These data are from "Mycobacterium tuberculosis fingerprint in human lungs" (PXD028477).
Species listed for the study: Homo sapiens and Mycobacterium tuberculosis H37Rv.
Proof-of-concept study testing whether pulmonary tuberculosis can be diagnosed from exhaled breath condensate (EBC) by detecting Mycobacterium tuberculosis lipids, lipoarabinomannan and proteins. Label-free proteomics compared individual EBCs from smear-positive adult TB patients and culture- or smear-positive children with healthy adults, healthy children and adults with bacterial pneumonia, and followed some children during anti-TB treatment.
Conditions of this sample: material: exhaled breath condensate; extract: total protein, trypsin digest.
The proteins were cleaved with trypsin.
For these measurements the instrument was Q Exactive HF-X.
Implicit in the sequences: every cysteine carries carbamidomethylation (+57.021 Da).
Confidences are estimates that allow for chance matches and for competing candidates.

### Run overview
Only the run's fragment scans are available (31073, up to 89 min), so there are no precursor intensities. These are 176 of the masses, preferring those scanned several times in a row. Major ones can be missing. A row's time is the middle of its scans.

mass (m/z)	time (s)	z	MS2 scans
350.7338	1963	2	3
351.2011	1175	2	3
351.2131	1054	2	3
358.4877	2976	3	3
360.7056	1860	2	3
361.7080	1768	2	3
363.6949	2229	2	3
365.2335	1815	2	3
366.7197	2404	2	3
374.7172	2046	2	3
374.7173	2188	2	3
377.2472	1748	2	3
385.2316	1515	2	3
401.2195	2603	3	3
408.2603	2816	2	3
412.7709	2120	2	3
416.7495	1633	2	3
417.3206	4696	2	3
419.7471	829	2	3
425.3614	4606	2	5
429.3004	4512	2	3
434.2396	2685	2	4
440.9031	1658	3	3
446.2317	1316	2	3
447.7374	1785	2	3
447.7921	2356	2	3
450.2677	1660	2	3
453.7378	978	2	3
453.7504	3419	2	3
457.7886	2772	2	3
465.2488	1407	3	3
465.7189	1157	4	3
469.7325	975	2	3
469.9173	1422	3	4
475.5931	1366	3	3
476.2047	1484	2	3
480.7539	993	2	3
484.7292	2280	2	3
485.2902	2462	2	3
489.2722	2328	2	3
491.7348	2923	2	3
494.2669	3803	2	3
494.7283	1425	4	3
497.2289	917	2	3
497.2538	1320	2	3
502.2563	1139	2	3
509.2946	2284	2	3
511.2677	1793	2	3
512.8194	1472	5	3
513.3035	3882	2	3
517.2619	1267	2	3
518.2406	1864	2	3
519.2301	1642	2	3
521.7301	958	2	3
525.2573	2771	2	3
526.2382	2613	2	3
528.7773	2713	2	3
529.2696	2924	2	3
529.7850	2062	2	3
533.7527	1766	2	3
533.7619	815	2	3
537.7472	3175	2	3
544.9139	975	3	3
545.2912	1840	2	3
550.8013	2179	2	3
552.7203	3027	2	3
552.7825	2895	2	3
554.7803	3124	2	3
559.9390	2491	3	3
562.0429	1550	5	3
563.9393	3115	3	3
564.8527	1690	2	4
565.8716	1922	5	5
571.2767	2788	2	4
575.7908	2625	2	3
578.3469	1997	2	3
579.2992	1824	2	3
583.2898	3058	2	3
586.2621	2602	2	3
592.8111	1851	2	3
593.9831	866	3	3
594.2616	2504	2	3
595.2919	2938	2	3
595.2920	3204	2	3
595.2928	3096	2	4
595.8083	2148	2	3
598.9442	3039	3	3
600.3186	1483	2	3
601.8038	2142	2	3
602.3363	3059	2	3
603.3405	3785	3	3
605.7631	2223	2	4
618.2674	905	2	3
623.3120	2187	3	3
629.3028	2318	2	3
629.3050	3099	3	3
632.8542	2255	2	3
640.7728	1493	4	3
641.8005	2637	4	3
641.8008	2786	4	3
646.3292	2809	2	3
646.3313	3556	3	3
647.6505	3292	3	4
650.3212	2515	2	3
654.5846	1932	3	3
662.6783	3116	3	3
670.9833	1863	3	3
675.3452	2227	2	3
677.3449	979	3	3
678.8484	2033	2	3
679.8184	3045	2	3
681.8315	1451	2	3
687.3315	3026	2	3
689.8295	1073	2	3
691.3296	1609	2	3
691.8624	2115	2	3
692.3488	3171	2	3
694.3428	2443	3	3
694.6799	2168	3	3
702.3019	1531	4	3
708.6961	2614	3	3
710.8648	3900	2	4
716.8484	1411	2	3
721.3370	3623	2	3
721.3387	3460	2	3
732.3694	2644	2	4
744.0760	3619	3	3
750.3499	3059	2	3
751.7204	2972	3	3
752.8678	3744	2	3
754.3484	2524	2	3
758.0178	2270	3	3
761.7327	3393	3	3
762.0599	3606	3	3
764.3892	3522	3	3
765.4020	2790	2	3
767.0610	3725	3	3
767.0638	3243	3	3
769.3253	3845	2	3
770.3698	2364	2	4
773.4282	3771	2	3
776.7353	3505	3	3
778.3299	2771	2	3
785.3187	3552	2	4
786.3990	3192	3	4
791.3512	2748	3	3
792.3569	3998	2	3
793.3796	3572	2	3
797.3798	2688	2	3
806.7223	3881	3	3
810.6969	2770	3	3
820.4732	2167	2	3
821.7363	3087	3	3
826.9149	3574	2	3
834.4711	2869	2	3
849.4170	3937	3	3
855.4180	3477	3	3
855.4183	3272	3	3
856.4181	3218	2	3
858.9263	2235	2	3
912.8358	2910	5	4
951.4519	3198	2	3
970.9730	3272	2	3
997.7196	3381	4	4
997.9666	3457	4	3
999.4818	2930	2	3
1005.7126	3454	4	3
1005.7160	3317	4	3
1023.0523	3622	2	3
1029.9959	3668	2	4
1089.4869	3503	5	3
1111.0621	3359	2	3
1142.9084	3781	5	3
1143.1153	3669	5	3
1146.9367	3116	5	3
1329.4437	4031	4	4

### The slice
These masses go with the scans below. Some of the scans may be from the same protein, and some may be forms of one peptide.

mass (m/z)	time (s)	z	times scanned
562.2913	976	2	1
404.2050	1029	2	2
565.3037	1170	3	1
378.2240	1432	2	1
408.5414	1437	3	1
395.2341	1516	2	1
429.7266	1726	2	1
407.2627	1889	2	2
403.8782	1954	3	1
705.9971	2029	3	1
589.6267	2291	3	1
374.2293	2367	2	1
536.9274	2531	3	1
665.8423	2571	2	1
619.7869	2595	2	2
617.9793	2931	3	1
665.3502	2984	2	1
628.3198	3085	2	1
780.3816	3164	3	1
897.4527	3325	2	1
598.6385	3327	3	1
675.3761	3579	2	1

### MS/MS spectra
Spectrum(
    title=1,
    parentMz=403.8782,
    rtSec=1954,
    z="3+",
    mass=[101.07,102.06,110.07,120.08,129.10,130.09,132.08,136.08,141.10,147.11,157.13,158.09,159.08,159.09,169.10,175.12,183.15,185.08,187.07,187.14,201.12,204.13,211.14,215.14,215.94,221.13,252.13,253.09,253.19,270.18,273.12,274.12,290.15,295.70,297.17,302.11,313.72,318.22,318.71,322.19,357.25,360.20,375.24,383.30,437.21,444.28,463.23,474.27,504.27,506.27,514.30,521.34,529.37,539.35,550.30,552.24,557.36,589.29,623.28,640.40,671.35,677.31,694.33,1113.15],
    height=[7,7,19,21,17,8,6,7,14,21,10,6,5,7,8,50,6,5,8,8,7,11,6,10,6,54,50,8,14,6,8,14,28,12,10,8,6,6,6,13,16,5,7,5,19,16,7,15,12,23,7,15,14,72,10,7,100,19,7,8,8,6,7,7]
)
Possible peptides:
  ALHDLADAIDR | 99%
Source protein: Osmosensory protein A (OprA, O33361, Mycobacterium tuberculosis)
Peaks accounted for: 175.12: y1; 290.15: y2; 474.27: y4; 589.29: y5; 322.19: b3; 437.21: b4; 550.30: b5; 158.09: y1-NH3; 273.12: y2-NH3; 157.13: a2; 110.07: imm. H

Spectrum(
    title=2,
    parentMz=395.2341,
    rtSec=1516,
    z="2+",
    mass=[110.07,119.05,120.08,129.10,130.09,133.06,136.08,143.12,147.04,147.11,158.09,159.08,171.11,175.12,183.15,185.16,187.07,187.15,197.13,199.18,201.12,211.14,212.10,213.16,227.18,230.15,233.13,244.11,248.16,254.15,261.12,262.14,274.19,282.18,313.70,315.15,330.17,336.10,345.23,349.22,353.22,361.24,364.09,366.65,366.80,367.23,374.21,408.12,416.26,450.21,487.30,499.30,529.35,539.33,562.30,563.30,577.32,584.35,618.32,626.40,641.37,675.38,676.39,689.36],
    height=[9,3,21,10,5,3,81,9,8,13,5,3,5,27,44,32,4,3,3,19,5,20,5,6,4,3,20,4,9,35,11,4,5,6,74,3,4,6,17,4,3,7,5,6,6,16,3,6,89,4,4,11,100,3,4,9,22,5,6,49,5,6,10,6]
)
Possible peptides:
  YPLAAVR | 99%
Source protein: Pyruvate kinase (pyk, P9WKE5, Mycobacterium tuberculosis)
Peaks accounted for: 175.12: y1; 274.19: y2; 345.23: y3; 416.26: y4; 529.35: y5; 626.40: y6; 313.70: y6 2+; 261.12: b2; 158.09: y1-NH3; 233.13: a2; 143.12: internal AV-CO; 171.11: internal AV; 183.15: internal PL-CO; 211.14: internal PL; 282.18: internal PLA; 353.22: internal PLAA; 136.08: imm. Y

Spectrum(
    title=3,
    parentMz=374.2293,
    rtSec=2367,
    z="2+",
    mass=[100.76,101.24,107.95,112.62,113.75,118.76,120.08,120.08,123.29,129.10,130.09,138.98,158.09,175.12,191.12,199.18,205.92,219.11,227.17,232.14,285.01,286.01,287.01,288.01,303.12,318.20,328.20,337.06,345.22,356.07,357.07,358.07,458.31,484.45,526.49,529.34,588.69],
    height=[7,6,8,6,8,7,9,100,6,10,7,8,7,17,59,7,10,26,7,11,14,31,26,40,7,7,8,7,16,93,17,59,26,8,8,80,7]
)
Possible peptides:
  AFAILGR | 99%
Source protein: GCN5-like protein acetyltransferase Rv2170 (Rv2170, O53504, Mycobacterium tuberculosis)
Peaks accounted for: 175.12: y1; 232.14: y2; 345.22: y3; 458.31: y4; 529.34: y5; 219.11: b2; 158.09: y1-NH3; 328.20: y3-NH3; 191.12: a2; 199.18: internal IL-CO; 227.17: internal IL; 120.08: imm. F

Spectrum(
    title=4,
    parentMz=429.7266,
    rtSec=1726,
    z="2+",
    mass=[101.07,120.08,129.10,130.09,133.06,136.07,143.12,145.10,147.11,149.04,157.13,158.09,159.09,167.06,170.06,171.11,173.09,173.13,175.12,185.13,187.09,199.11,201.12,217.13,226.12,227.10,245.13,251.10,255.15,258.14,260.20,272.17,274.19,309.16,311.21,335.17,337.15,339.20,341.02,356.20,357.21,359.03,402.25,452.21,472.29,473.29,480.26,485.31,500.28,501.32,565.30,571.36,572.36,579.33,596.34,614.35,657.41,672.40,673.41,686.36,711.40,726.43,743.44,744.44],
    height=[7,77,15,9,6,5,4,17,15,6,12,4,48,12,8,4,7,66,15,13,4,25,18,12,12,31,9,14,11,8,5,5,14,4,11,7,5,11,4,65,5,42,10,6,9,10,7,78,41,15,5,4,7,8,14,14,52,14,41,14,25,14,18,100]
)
Possible peptides:
  TAWPEVR | 50%
  anything else | 50%
Source protein: Pyruvate kinase (pyk, P9WKE5, Mycobacterium tuberculosis), if the peptide is right
Peaks accounted for: 175.12: y1; 274.19: y2; 500.28: y4; 686.36: y5; 173.09: b2; 158.09: y1-NH3; 335.17: y5-NH3 2+; 145.10: a2; 159.09: imm. W

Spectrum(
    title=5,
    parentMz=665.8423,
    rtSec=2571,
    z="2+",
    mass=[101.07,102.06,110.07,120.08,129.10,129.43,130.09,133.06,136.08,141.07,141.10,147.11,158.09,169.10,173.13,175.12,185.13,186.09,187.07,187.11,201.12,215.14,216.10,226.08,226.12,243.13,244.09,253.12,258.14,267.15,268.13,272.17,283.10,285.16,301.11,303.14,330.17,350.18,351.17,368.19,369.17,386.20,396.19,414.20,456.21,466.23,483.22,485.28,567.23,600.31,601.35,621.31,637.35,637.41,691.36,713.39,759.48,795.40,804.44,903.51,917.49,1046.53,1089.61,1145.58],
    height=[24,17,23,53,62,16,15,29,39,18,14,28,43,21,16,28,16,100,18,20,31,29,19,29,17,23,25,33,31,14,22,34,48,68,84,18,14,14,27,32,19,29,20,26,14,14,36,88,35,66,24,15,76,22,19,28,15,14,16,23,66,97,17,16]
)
Possible peptides:
  NAVEGFLN[Deamidated]NVPR | 98%
Source protein: Acyl-AMP synthetase (fadD31, I6Y7V6, Mycobacterium tuberculosis)
Peaks accounted for: 175.12: y1; 272.17: y2; 485.28: y4; 600.31: y5; 713.39: y6; 917.49: y8; 1046.53: y9; 186.09: b2; 285.16: b3; 414.20: b4; 267.15: b3-H2O; 268.13: b3-NH3; 396.19: b4-H2O; 158.09: a2; 386.20: a4; 102.06: imm. E; 120.08: imm. F

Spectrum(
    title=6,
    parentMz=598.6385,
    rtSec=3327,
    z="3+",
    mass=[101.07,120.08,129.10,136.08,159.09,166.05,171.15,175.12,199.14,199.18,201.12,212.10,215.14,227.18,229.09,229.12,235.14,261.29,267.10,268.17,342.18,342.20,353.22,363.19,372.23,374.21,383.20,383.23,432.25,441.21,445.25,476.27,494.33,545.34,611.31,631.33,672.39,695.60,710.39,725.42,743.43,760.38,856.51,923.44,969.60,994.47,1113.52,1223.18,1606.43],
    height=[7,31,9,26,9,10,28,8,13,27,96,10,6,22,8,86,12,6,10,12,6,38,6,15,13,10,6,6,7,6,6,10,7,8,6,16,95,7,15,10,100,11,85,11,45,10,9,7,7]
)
Possible peptides:
  VVTAAPNFAYEWAAQR | 99%
Source protein: Acyl-AMP synthetase (fadD31, I6Y7V6, Mycobacterium tuberculosis)
Peaks accounted for: 175.12: y1; 374.21: y3; 445.25: y4; 631.33: y5; 760.38: y6; 923.44: y7; 994.47: y8; 199.14: b2; 353.22: b4-H2O; 171.15: a2; 101.07: imm. Q; 120.08: imm. F; 136.08: imm. Y; 159.09: imm. W

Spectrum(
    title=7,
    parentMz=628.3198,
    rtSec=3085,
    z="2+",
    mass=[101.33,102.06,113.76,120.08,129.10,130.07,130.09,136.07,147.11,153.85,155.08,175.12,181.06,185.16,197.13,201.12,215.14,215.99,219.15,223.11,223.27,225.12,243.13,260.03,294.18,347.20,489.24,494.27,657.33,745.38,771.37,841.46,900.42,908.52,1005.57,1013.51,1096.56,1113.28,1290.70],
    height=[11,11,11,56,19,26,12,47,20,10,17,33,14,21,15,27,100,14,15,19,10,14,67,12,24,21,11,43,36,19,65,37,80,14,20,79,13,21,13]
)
Possible peptides:
  ELLENYFTAR | 99%
Source protein: Putative cytochrome P450 136 (cyp136, P9WPM7, Mycobacterium tuberculosis)
Peaks accounted for: 175.12: y1; 347.20: y3; 494.27: y4; 657.33: y5; 771.37: y6; 900.42: y7; 1013.51: y8; 243.13: b2; 225.12: b2-H2O; 102.06: a1; 215.14: a2; 120.08: imm. F; 136.07: imm. Y

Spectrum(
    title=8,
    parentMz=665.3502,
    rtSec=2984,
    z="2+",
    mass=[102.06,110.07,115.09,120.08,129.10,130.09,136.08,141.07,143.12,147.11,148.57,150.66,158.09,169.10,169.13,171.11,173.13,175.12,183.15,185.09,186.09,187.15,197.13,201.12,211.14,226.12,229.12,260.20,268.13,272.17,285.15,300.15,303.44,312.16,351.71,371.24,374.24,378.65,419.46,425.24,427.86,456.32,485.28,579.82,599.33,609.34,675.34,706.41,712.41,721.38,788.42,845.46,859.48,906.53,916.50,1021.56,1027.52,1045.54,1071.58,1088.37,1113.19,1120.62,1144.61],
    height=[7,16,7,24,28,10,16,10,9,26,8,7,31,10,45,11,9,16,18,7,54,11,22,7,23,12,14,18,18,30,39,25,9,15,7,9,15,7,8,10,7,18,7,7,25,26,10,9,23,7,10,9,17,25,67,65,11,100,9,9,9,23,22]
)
Compared with scan 5, the neutral mass is about 0.98 Da lighter. Recurring here: that scan's b2, b3, y1, y2 and y4. Shifted by that mass: scan 5's y5 to 599.33, y6 to 712.41, y8 to 916.50, y9 to 1045.54.
Possible peptides:
  NAVEGFLNNVPR | 99%
Source protein: Acyl-AMP synthetase (fadD31, I6Y7V6, Mycobacterium tuberculosis)
Peaks accounted for: 175.12: y1; 272.17: y2; 371.24: y3; 485.28: y4; 599.33: y5; 712.41: y6; 859.48: y7; 916.50: y8; 1045.54: y9; 1144.61: y10; 186.09: b2; 285.15: b3; 1027.52: y9-H2O; 268.13: b3-NH3; 158.09: a2; 143.12: internal AV-CO; 169.13: internal VP-CO; 171.11: internal AV; 197.13: internal VP; 201.12: internal VE-CO; 229.12: internal VE; 300.15: internal AVE; 102.06: imm. E; 120.08: imm. F
Probably co-isolated: IPVDSIYSPVLK/2 at m/z 665.88, with 147.11: y1; 211.14: b2; 260.20: y2; 425.24: b4; 456.32: y4; 706.41: y6; 906.53: y8; 1021.56: y9; 1120.62: y10

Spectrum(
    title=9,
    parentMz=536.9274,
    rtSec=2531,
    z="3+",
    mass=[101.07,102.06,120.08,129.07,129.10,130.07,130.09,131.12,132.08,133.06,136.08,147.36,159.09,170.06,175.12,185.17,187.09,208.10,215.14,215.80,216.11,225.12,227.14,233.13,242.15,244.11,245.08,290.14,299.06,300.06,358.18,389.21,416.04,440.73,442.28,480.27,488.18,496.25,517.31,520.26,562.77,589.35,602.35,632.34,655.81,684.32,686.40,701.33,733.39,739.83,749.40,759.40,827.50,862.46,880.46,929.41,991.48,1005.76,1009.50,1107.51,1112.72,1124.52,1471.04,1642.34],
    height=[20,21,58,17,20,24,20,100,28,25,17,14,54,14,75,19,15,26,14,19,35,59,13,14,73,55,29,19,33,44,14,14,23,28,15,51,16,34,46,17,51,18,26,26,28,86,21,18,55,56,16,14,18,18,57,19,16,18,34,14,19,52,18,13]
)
Possible peptides:
  LQGWDEFTDKVDR | 99%
Source protein: S-adenosylmethionine-dependent methyltransferase UmaA (umaA, Q6MX39, Mycobacterium tuberculosis)
Peaks accounted for: 175.12: y1; 290.14: y2; 389.21: y3; 517.31: y4; 632.34: y5; 733.39: y6; 880.46: y7; 440.73: y7 2+; 1009.50: y8; 1124.52: y9; 562.77: y9 2+; 655.81: y10 2+; 684.32: y11 2+; 242.15: b2; 991.48: y8-H2O; 496.25: y8-H2O 2+; 1107.51: y9-NH3; 739.83: y12-NH3 2+; 225.12: b2-NH3; 216.11: internal GW-CO; 244.11: internal GW; 245.08: internal DE; 101.07: imm. Q; 102.06: imm. E; 120.08: imm. F; 159.09: imm. W

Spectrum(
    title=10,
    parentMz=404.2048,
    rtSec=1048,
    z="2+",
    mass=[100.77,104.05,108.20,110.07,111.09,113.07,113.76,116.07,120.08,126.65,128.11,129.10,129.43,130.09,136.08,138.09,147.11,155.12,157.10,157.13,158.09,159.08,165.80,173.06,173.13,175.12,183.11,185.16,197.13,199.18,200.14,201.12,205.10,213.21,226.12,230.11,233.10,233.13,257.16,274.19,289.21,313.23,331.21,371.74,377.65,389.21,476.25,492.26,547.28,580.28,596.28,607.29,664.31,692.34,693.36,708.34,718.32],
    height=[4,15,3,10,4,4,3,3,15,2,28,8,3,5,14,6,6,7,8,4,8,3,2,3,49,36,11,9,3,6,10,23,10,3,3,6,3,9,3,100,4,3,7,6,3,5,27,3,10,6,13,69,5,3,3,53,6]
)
Possible peptides:
  VTMSDVR | 99%
Source protein: S-adenosylmethionine-dependent methyltransferase UmaA (umaA, Q6MX39, Mycobacterium tuberculosis)
Peaks accounted for: 175.12: y1; 274.19: y2; 389.21: y3; 476.25: y4; 607.29: y5; 708.34: y6; 201.12: b2; 158.09: y1-NH3; 257.16: y2-NH3; 230.11: y4-NH3 2+; 183.11: b2-H2O; 173.13: a2; 205.10: internal TM-CO; 233.10: internal TM; 104.05: imm. M

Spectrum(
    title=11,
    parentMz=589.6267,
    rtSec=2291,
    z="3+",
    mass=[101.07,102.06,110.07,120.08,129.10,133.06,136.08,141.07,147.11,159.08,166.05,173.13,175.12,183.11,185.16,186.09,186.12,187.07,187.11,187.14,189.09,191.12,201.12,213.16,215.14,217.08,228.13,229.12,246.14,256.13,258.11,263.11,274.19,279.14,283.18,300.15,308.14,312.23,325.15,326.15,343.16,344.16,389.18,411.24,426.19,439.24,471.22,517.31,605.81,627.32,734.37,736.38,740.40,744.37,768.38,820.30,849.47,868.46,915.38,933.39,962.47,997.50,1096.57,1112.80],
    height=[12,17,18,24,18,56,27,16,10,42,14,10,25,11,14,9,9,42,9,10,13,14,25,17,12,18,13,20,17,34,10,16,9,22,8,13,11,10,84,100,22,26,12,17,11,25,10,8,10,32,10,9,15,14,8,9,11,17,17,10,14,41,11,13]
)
Possible peptides:
  GEIDAANVEQISEHVR | 99%
Source protein: Osmosensory protein A (OprA, O33361, Mycobacterium tuberculosis)
Peaks accounted for: 175.12: y1; 274.19: y2; 411.24: y3; 627.32: y5; 740.40: y6; 868.46: y7; 997.50: y8; 1096.57: y9; 605.81: y10 2+; 734.37: y13 2+; 187.07: b2; 300.15: b3; 159.08: a2; 258.11: internal DAA; 325.15: internal NVE-H2O; 343.16: internal NVE; 471.22: internal NVEQ; 101.07: imm. Q; 102.06: imm. E; 110.07: imm. H

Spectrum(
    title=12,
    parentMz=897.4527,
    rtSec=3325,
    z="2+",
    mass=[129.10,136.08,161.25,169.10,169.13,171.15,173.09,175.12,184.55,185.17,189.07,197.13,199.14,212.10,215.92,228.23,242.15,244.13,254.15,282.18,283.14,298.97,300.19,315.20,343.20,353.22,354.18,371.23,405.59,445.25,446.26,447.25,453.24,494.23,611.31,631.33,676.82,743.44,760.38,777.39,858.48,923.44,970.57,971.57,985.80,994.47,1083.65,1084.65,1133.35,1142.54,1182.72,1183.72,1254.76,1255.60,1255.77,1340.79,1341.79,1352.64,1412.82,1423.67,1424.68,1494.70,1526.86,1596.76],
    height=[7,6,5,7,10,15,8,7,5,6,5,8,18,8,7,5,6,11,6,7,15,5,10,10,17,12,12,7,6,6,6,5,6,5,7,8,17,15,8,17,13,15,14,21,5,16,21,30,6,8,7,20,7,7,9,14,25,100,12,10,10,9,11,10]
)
The same neutral mass as scan 6, in a different charge state and at about the same time. The peaks in common include scan 6's b2, y1, y4, y5, y6, y7 and y8.
Possible peptides:
  VVTAAPNFAYEWAAQR | 99%
Source protein: Acyl-AMP synthetase (fadD31, I6Y7V6, Mycobacterium tuberculosis)
Peaks accounted for: 175.12: y1; 445.25: y4; 631.33: y5; 760.38: y6; 923.44: y7; 994.47: y8; 1352.64: y11; 676.82: y11 2+; 1423.67: y12; 1494.70: y13; 199.14: b2; 300.19: b3; 371.23: b4; 282.18: b3-H2O; 353.22: b4-H2O; 171.15: a2; 244.13: internal TAA; 283.14: internal APN; 343.20: internal VTAA; 354.18: internal AAPN; 136.08: imm. Y; 1424.68: y12 M+1
Probably co-isolated: VPANASAVILNPTLVASR/2 at m/z 897.02, with 197.13: b2; 453.24: b5; 743.44: y7; 970.57: y9; 1083.65: y10; 1182.72: y11; 1340.79: y13

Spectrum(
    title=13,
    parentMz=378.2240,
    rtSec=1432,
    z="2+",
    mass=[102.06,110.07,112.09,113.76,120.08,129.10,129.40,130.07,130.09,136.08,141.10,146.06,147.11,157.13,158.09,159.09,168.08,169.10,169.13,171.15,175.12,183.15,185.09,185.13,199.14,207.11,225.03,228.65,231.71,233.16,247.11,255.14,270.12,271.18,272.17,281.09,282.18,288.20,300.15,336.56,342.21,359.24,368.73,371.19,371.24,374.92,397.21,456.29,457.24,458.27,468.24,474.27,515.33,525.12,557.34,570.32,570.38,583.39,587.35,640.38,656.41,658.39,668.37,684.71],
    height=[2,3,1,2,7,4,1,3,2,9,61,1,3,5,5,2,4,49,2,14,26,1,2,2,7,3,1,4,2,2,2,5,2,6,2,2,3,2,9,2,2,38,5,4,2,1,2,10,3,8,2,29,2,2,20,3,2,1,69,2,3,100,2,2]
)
Possible peptides:
  PALDAIR | 99%
Source protein: Acyl-AMP synthetase (fadD31, I6Y7V6, Mycobacterium tuberculosis)
Peaks accounted for: 175.12: y1; 288.20: y2; 359.24: y3; 474.27: y4; 587.35: y5; 658.39: y6; 169.10: b2; 282.18: b3; 397.21: b4; 468.24: b5; 158.09: y1-NH3; 271.18: y2-NH3; 342.21: y3-NH3; 457.24: y4-NH3; 570.32: y5-NH3; 640.38: y6-H2O; 141.10: a2; 157.13: internal AL-CO; 185.13: internal AL; 300.15: internal ALD; 371.19: internal ALDA; 112.09: imm. R-NH3

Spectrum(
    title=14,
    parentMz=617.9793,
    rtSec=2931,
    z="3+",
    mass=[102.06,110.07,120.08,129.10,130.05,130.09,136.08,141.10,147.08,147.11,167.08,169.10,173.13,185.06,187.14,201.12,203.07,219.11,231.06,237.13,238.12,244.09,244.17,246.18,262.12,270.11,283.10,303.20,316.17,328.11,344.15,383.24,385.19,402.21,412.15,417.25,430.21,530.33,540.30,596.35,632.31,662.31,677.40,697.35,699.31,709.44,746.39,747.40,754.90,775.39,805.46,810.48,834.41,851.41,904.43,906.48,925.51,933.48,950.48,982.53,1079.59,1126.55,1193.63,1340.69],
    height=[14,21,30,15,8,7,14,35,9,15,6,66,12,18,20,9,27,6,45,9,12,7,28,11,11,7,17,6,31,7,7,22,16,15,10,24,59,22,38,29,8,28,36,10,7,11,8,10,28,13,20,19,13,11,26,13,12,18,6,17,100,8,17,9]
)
Possible peptides:
  DDIPAFNPGDTINVHVK | 99%
Source protein: Large ribosomal subunit protein bL19 (rplS, P9WHC9, Mycobacterium tuberculosis)
Peaks accounted for: 147.11: y1; 246.18: y2; 383.24: y3; 596.35: y5; 709.44: y6; 810.48: y7; 925.51: y8; 982.53: y9; 1079.59: y10; 540.30: y10 2+; 1193.63: y11; 1340.69: y12; 754.90: y14 2+; 231.06: b2; 344.15: b3; 129.10: y1-H2O; 130.09: y1-NH3; 746.39: y14-NH3 2+; 203.07: a2; 270.11: internal PGD; 316.17: internal PAF; 430.21: internal PAFN; 110.07: imm. H; 120.08: imm. F

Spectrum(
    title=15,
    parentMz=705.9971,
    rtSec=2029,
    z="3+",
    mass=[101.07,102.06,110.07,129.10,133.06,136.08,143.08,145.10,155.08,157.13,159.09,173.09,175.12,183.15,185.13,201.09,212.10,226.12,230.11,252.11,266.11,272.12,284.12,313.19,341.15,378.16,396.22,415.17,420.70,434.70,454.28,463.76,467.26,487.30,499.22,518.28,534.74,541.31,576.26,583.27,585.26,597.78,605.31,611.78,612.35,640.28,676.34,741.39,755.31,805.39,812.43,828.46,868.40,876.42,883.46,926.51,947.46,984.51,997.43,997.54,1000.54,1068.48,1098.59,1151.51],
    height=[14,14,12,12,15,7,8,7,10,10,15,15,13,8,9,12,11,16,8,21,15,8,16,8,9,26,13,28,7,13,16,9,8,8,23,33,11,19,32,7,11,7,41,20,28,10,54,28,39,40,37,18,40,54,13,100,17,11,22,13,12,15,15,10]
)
Possible peptides:
  NHYPQDIEATAAEASPM[Oxidation]VR | 99%
Source protein: Acyl-AMP synthetase (fadD31, I6Y7V6, Mycobacterium tuberculosis)
Peaks accounted for: 175.12: y1; 518.28: y4; 605.31: y5; 676.34: y6; 805.39: y7; 876.42: y8; 947.46: y9; 252.11: b2; 415.17: b3; 640.28: b5; 755.31: b6; 378.16: b6 2+; 868.40: b7; 434.70: b7 2+; 997.43: b8; 499.22: b8 2+; 1068.48: b9; 534.74: b9 2+; 585.26: b10 2+; 454.28: y4-CH4SO; 541.31: y5-CH4SO; 612.35: y6-CH4SO; 741.39: y7-CH4SO; 812.43: y8-CH4SO; 883.46: y9-CH4SO; 984.51: y10-CH4SO; 1151.51: b10-H2O; 576.26: b10-H2O 2+; 611.78: b11-H2O 2+; 143.08: internal AA; 145.10: internal AT-CO; 155.08: internal AT-H2O; 173.09: internal AT; 201.09: internal EA; 226.12: internal PQ; 272.12: internal AAE; 341.15: internal PQD; 583.27: internal PQDIE; 101.07: imm. Q; 102.06: imm. E; 110.07: imm. H; 136.08: imm. Y

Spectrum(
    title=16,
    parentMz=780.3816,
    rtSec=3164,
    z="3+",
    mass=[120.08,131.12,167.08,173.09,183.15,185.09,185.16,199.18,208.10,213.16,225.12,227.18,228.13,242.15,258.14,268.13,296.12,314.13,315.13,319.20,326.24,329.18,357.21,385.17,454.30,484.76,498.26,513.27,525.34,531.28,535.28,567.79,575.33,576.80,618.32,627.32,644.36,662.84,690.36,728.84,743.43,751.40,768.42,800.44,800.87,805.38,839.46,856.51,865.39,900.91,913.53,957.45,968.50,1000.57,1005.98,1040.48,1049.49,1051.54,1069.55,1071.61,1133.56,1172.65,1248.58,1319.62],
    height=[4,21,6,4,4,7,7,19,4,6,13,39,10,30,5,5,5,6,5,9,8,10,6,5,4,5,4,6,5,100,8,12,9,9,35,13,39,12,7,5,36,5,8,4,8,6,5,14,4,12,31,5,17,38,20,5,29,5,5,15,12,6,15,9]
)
Possible peptides:
  LQSPLAEGSHADGSAIDDTWLR | 99%
Source protein: Acyl-AMP synthetase (fadD31, I6Y7V6, Mycobacterium tuberculosis)
Peaks accounted for: 575.33: y4; 690.36: y5; 805.38: y6; 1133.56: y10; 1248.58: y11; 1319.62: y12; 728.84: y13 2+; 800.87: y15 2+; 865.39: y16 2+; 900.91: y17 2+; 957.45: y18 2+; 1005.98: y19 2+; 1049.49: y20 2+; 242.15: b2; 329.18: b3; 1040.48: y20-H2O 2+; 225.12: b2-NH3

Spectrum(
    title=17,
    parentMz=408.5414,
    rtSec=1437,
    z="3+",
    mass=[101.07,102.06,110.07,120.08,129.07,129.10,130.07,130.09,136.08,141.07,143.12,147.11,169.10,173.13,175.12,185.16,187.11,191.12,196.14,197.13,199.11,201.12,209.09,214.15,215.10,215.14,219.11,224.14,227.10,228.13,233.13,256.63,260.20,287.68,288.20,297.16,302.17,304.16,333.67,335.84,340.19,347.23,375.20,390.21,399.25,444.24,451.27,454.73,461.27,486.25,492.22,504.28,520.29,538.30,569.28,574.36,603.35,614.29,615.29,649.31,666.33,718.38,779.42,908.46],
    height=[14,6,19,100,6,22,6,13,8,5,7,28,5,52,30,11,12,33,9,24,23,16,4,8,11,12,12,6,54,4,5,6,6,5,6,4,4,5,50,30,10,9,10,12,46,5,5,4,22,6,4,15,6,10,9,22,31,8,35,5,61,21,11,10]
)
Possible peptides:
  FAPELPGHAER | 90%
Source protein: Acyl-AMP synthetase (fadD31, I6Y7V6, Mycobacterium tuberculosis)
Peaks accounted for: 175.12: y1; 304.16: y2; 375.20: y3; 256.63: y4 2+; 569.28: y5; 666.33: y6; 333.67: y6 2+; 779.42: y7; 390.21: y7 2+; 908.46: y8; 454.73: y8 2+; 335.84: y9 3+; 219.11: b2; 649.31: y6-NH3; 191.12: a2; 340.19: internal PEL; 492.22: internal PGHAE; 102.06: imm. E; 110.07: imm. H; 120.08: imm. F

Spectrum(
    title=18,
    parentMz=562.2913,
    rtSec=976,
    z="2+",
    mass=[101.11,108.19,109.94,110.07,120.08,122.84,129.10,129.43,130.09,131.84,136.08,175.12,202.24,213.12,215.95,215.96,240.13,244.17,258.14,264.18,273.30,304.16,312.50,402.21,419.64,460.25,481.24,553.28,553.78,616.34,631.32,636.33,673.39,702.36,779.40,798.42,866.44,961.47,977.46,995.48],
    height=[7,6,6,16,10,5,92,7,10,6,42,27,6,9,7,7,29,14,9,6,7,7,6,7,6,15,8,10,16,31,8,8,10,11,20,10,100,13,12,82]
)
Possible peptides:
  KESYGVGVER | 99%
Source protein: Large ribosomal subunit protein bL19 (rplS, P9WHC9, Mycobacterium tuberculosis)
Peaks accounted for: 175.12: y1; 304.16: y2; 460.25: y4; 616.34: y6; 779.40: y7; 866.44: y8; 995.48: y9; 258.14: b2; 977.46: y9-H2O; 240.13: b2-H2O; 101.11: a1; 553.28: precursor-H2O 2+; 553.78: precursor-NH3 2+; 136.08: imm. Y

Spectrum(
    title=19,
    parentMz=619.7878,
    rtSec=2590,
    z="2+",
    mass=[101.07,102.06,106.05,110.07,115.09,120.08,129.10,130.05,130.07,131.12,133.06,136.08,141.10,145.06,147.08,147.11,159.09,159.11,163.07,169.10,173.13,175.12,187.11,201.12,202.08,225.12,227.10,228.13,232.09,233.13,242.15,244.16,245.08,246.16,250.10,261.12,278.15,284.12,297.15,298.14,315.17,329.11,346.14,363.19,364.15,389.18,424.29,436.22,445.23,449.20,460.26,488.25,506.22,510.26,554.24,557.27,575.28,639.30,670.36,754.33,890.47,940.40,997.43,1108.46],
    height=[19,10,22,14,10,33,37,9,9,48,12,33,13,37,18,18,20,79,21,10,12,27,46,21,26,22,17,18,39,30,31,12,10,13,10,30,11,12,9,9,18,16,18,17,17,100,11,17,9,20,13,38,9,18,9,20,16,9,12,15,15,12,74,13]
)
Against scan 9, the neutral mass is about 370.20 Da lighter. Shared peaks include scan 9's b2. Shifted by that mass: that scan's y4 to 147.11 (y1 here), y6 to 363.19 (y3 here), y7 to 510.26 (y4 here), y8 to 639.30 (y5 here), y9 to 754.33 (y6 here).
Possible peptides:
  LQGWDEFTDK | 99%
Source protein: S-adenosylmethionine-dependent methyltransferase UmaA (umaA, Q6MX39, Mycobacterium tuberculosis)
Peaks accounted for: 147.11: y1; 363.19: y3; 510.26: y4; 639.30: y5; 754.33: y6; 940.40: y7; 997.43: y8; 242.15: b2; 129.10: y1-H2O; 1108.46: y9-NH3; 554.24: y9-H2O 2+; 225.12: b2-NH3; 101.07: imm. Q; 102.06: imm. E; 120.08: imm. F; 159.09: imm. W

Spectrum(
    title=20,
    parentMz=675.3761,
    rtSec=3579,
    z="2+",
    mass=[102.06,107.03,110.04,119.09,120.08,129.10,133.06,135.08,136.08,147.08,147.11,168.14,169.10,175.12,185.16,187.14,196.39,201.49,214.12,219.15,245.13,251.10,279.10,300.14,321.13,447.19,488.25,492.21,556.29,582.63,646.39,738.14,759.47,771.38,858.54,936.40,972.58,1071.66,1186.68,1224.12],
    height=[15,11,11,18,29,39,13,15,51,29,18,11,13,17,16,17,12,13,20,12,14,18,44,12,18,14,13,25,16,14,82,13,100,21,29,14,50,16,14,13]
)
Possible peptides:
  YDVNVIGITLSR | 60%
  YDVNVIGLTLSR | 35%
Source protein: S-adenosylmethionine-dependent methyltransferase UmaA (umaA, Q6MX39, Mycobacterium tuberculosis) (or a close relative)
Peaks accounted for (best match): 175.12: y1; 646.39: y6; 759.47: y7; 858.54: y8; 972.58: y9; 1071.66: y10; 1186.68: y11; 279.10: b2; 492.21: b4; 245.13: y2-NH3; 251.10: a2; 214.12: internal VN; 136.08: imm. Y

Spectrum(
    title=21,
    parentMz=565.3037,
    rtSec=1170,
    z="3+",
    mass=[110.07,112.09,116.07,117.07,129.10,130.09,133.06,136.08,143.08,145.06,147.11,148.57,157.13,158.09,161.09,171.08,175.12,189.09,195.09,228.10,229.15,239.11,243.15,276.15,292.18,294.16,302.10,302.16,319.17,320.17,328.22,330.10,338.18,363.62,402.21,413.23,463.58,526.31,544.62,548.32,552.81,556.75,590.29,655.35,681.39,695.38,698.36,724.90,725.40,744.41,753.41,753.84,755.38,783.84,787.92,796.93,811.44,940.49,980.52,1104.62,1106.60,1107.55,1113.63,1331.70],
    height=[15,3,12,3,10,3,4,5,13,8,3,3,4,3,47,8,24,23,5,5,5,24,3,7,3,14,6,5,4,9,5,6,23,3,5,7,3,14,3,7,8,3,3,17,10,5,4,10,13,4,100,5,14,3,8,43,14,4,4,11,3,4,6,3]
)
Possible peptides:
  TSGSTRPPVGVEITHR | 99%
Source protein: Acyl-AMP synthetase (fadD31, I6Y7V6, Mycobacterium tuberculosis)
Peaks accounted for: 175.12: y1; 413.23: y3; 526.31: y4; 655.35: y5; 811.44: y7; 1104.62: y10; 552.81: y10 2+; 681.39: y12 2+; 724.90: y13 2+; 753.41: y14 2+; 796.93: y15 2+; 189.09: b2; 590.29: b6; 940.49: b10; 158.09: y1-NH3; 319.17: y5-H2O 2+; 744.41: y14-H2O 2+; 787.92: y15-H2O 2+; 171.08: b2-H2O; 228.10: b3-H2O; 161.09: a2; 117.07: internal SG-CO; 145.06: internal SG; 239.11: internal TH; 402.21: internal GSTR; 110.07: imm. H; 112.09: imm. R-NH3; 725.40: y13 2+ M+1

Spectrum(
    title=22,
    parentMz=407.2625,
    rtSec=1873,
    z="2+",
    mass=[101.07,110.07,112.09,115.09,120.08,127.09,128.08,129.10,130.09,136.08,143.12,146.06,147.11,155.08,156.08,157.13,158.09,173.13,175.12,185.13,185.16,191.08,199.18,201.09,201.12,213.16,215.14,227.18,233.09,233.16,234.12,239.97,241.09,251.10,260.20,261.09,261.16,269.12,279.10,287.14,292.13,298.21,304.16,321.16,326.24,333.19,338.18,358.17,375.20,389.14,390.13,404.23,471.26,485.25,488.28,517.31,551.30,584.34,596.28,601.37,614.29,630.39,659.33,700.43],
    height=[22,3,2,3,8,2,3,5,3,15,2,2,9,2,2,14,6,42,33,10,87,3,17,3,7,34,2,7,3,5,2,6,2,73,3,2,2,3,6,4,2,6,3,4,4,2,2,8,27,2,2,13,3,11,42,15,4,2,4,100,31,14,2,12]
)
Possible peptides:
  LVIIAER | 95%
Source protein: Acyl-AMP synthetase (fadD31, I6Y7V6, Mycobacterium tuberculosis)
Peaks accounted for: 175.12: y1; 304.16: y2; 375.20: y3; 488.28: y4; 601.37: y5; 700.43: y6; 213.16: b2; 326.24: b3; 158.09: y1-NH3; 287.14: y2-NH3; 358.17: y3-NH3; 471.26: y4-NH3; 584.34: y5-NH3; 185.16: a2; 157.13: internal IA-CO; 185.13: internal IA; 199.18: internal II-CO; 201.09: internal AE; 227.18: internal II; 298.21: internal IIA; 112.09: imm. R-NH3

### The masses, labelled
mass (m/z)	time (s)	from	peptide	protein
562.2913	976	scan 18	KESYGVGVER	rplS
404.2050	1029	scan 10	VTMSDVR	umaA
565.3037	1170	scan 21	TSGSTRPPVGVEITHR	fadD31
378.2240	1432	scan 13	PALDAIR	fadD31
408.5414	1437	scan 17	FAPELPGHAER	fadD31
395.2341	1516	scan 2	YPLAAVR	pyk
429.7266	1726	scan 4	TAWPEVR (uncertain)	pyk, if the peptide is right
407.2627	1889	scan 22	LVIIAER	fadD31
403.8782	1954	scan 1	ALHDLADAIDR	OprA
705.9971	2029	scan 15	NHYPQDIEATAAEASPM[Oxidation]VR	fadD31
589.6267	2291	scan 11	GEIDAANVEQISEHVR	OprA
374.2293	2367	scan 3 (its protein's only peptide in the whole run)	AFAILGR	Rv2170 (rests on one peptide)
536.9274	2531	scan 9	LQGWDEFTDKVDR	umaA
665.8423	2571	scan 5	NAVEGFLN[Deamidated]NVPR	fadD31
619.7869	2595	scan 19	LQGWDEFTDK	umaA
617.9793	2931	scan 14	DDIPAFNPGDTINVHVK	rplS
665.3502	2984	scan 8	NAVEGFLNNVPR	fadD31
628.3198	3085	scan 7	ELLENYFTAR	cyp136
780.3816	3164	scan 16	LQSPLAEGSHADGSAIDDTWLR	fadD31
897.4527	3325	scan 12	VVTAAPNFAYEWAAQR	fadD31
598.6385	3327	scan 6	VVTAAPNFAYEWAAQR	fadD31
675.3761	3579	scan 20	YDVNVIGITLSR (I or L uncertain)	umaA (or a close relative)

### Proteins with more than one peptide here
- Scans 1 and 11: 2 peptides of Osmosensory protein A (OprA, O33361, Mycobacterium tuberculosis). These scans cover residues 45-60 and 135-145 of its 158 residues.
- Scans 5, 6, 8, 12, 13, 15, 16, 17, 21 and 22: 8 peptides of Acyl-AMP synthetase (fadD31, I6Y7V6, Mycobacterium tuberculosis). These scans cover residues 123-133, 154-165, 201-216, 291-306, 462-483, 511-529, 550-556 and 567-573 of its 620 residues.
- Scans 9, 10, 19 and 20: 4 peptides of S-adenosylmethionine-dependent methyltransferase UmaA (umaA, Q6MX39, Mycobacterium tuberculosis). These scans cover residues 85-96, 119-131 and 183-189 of its 286 residues. 1 of the peptides could also come from a close relative.
- Scans 14 and 18: 2 peptides of Large ribosomal subunit protein bL19 (rplS, P9WHC9, Mycobacterium tuberculosis). These scans cover residues 14-30 and 62-71 of its 113 residues.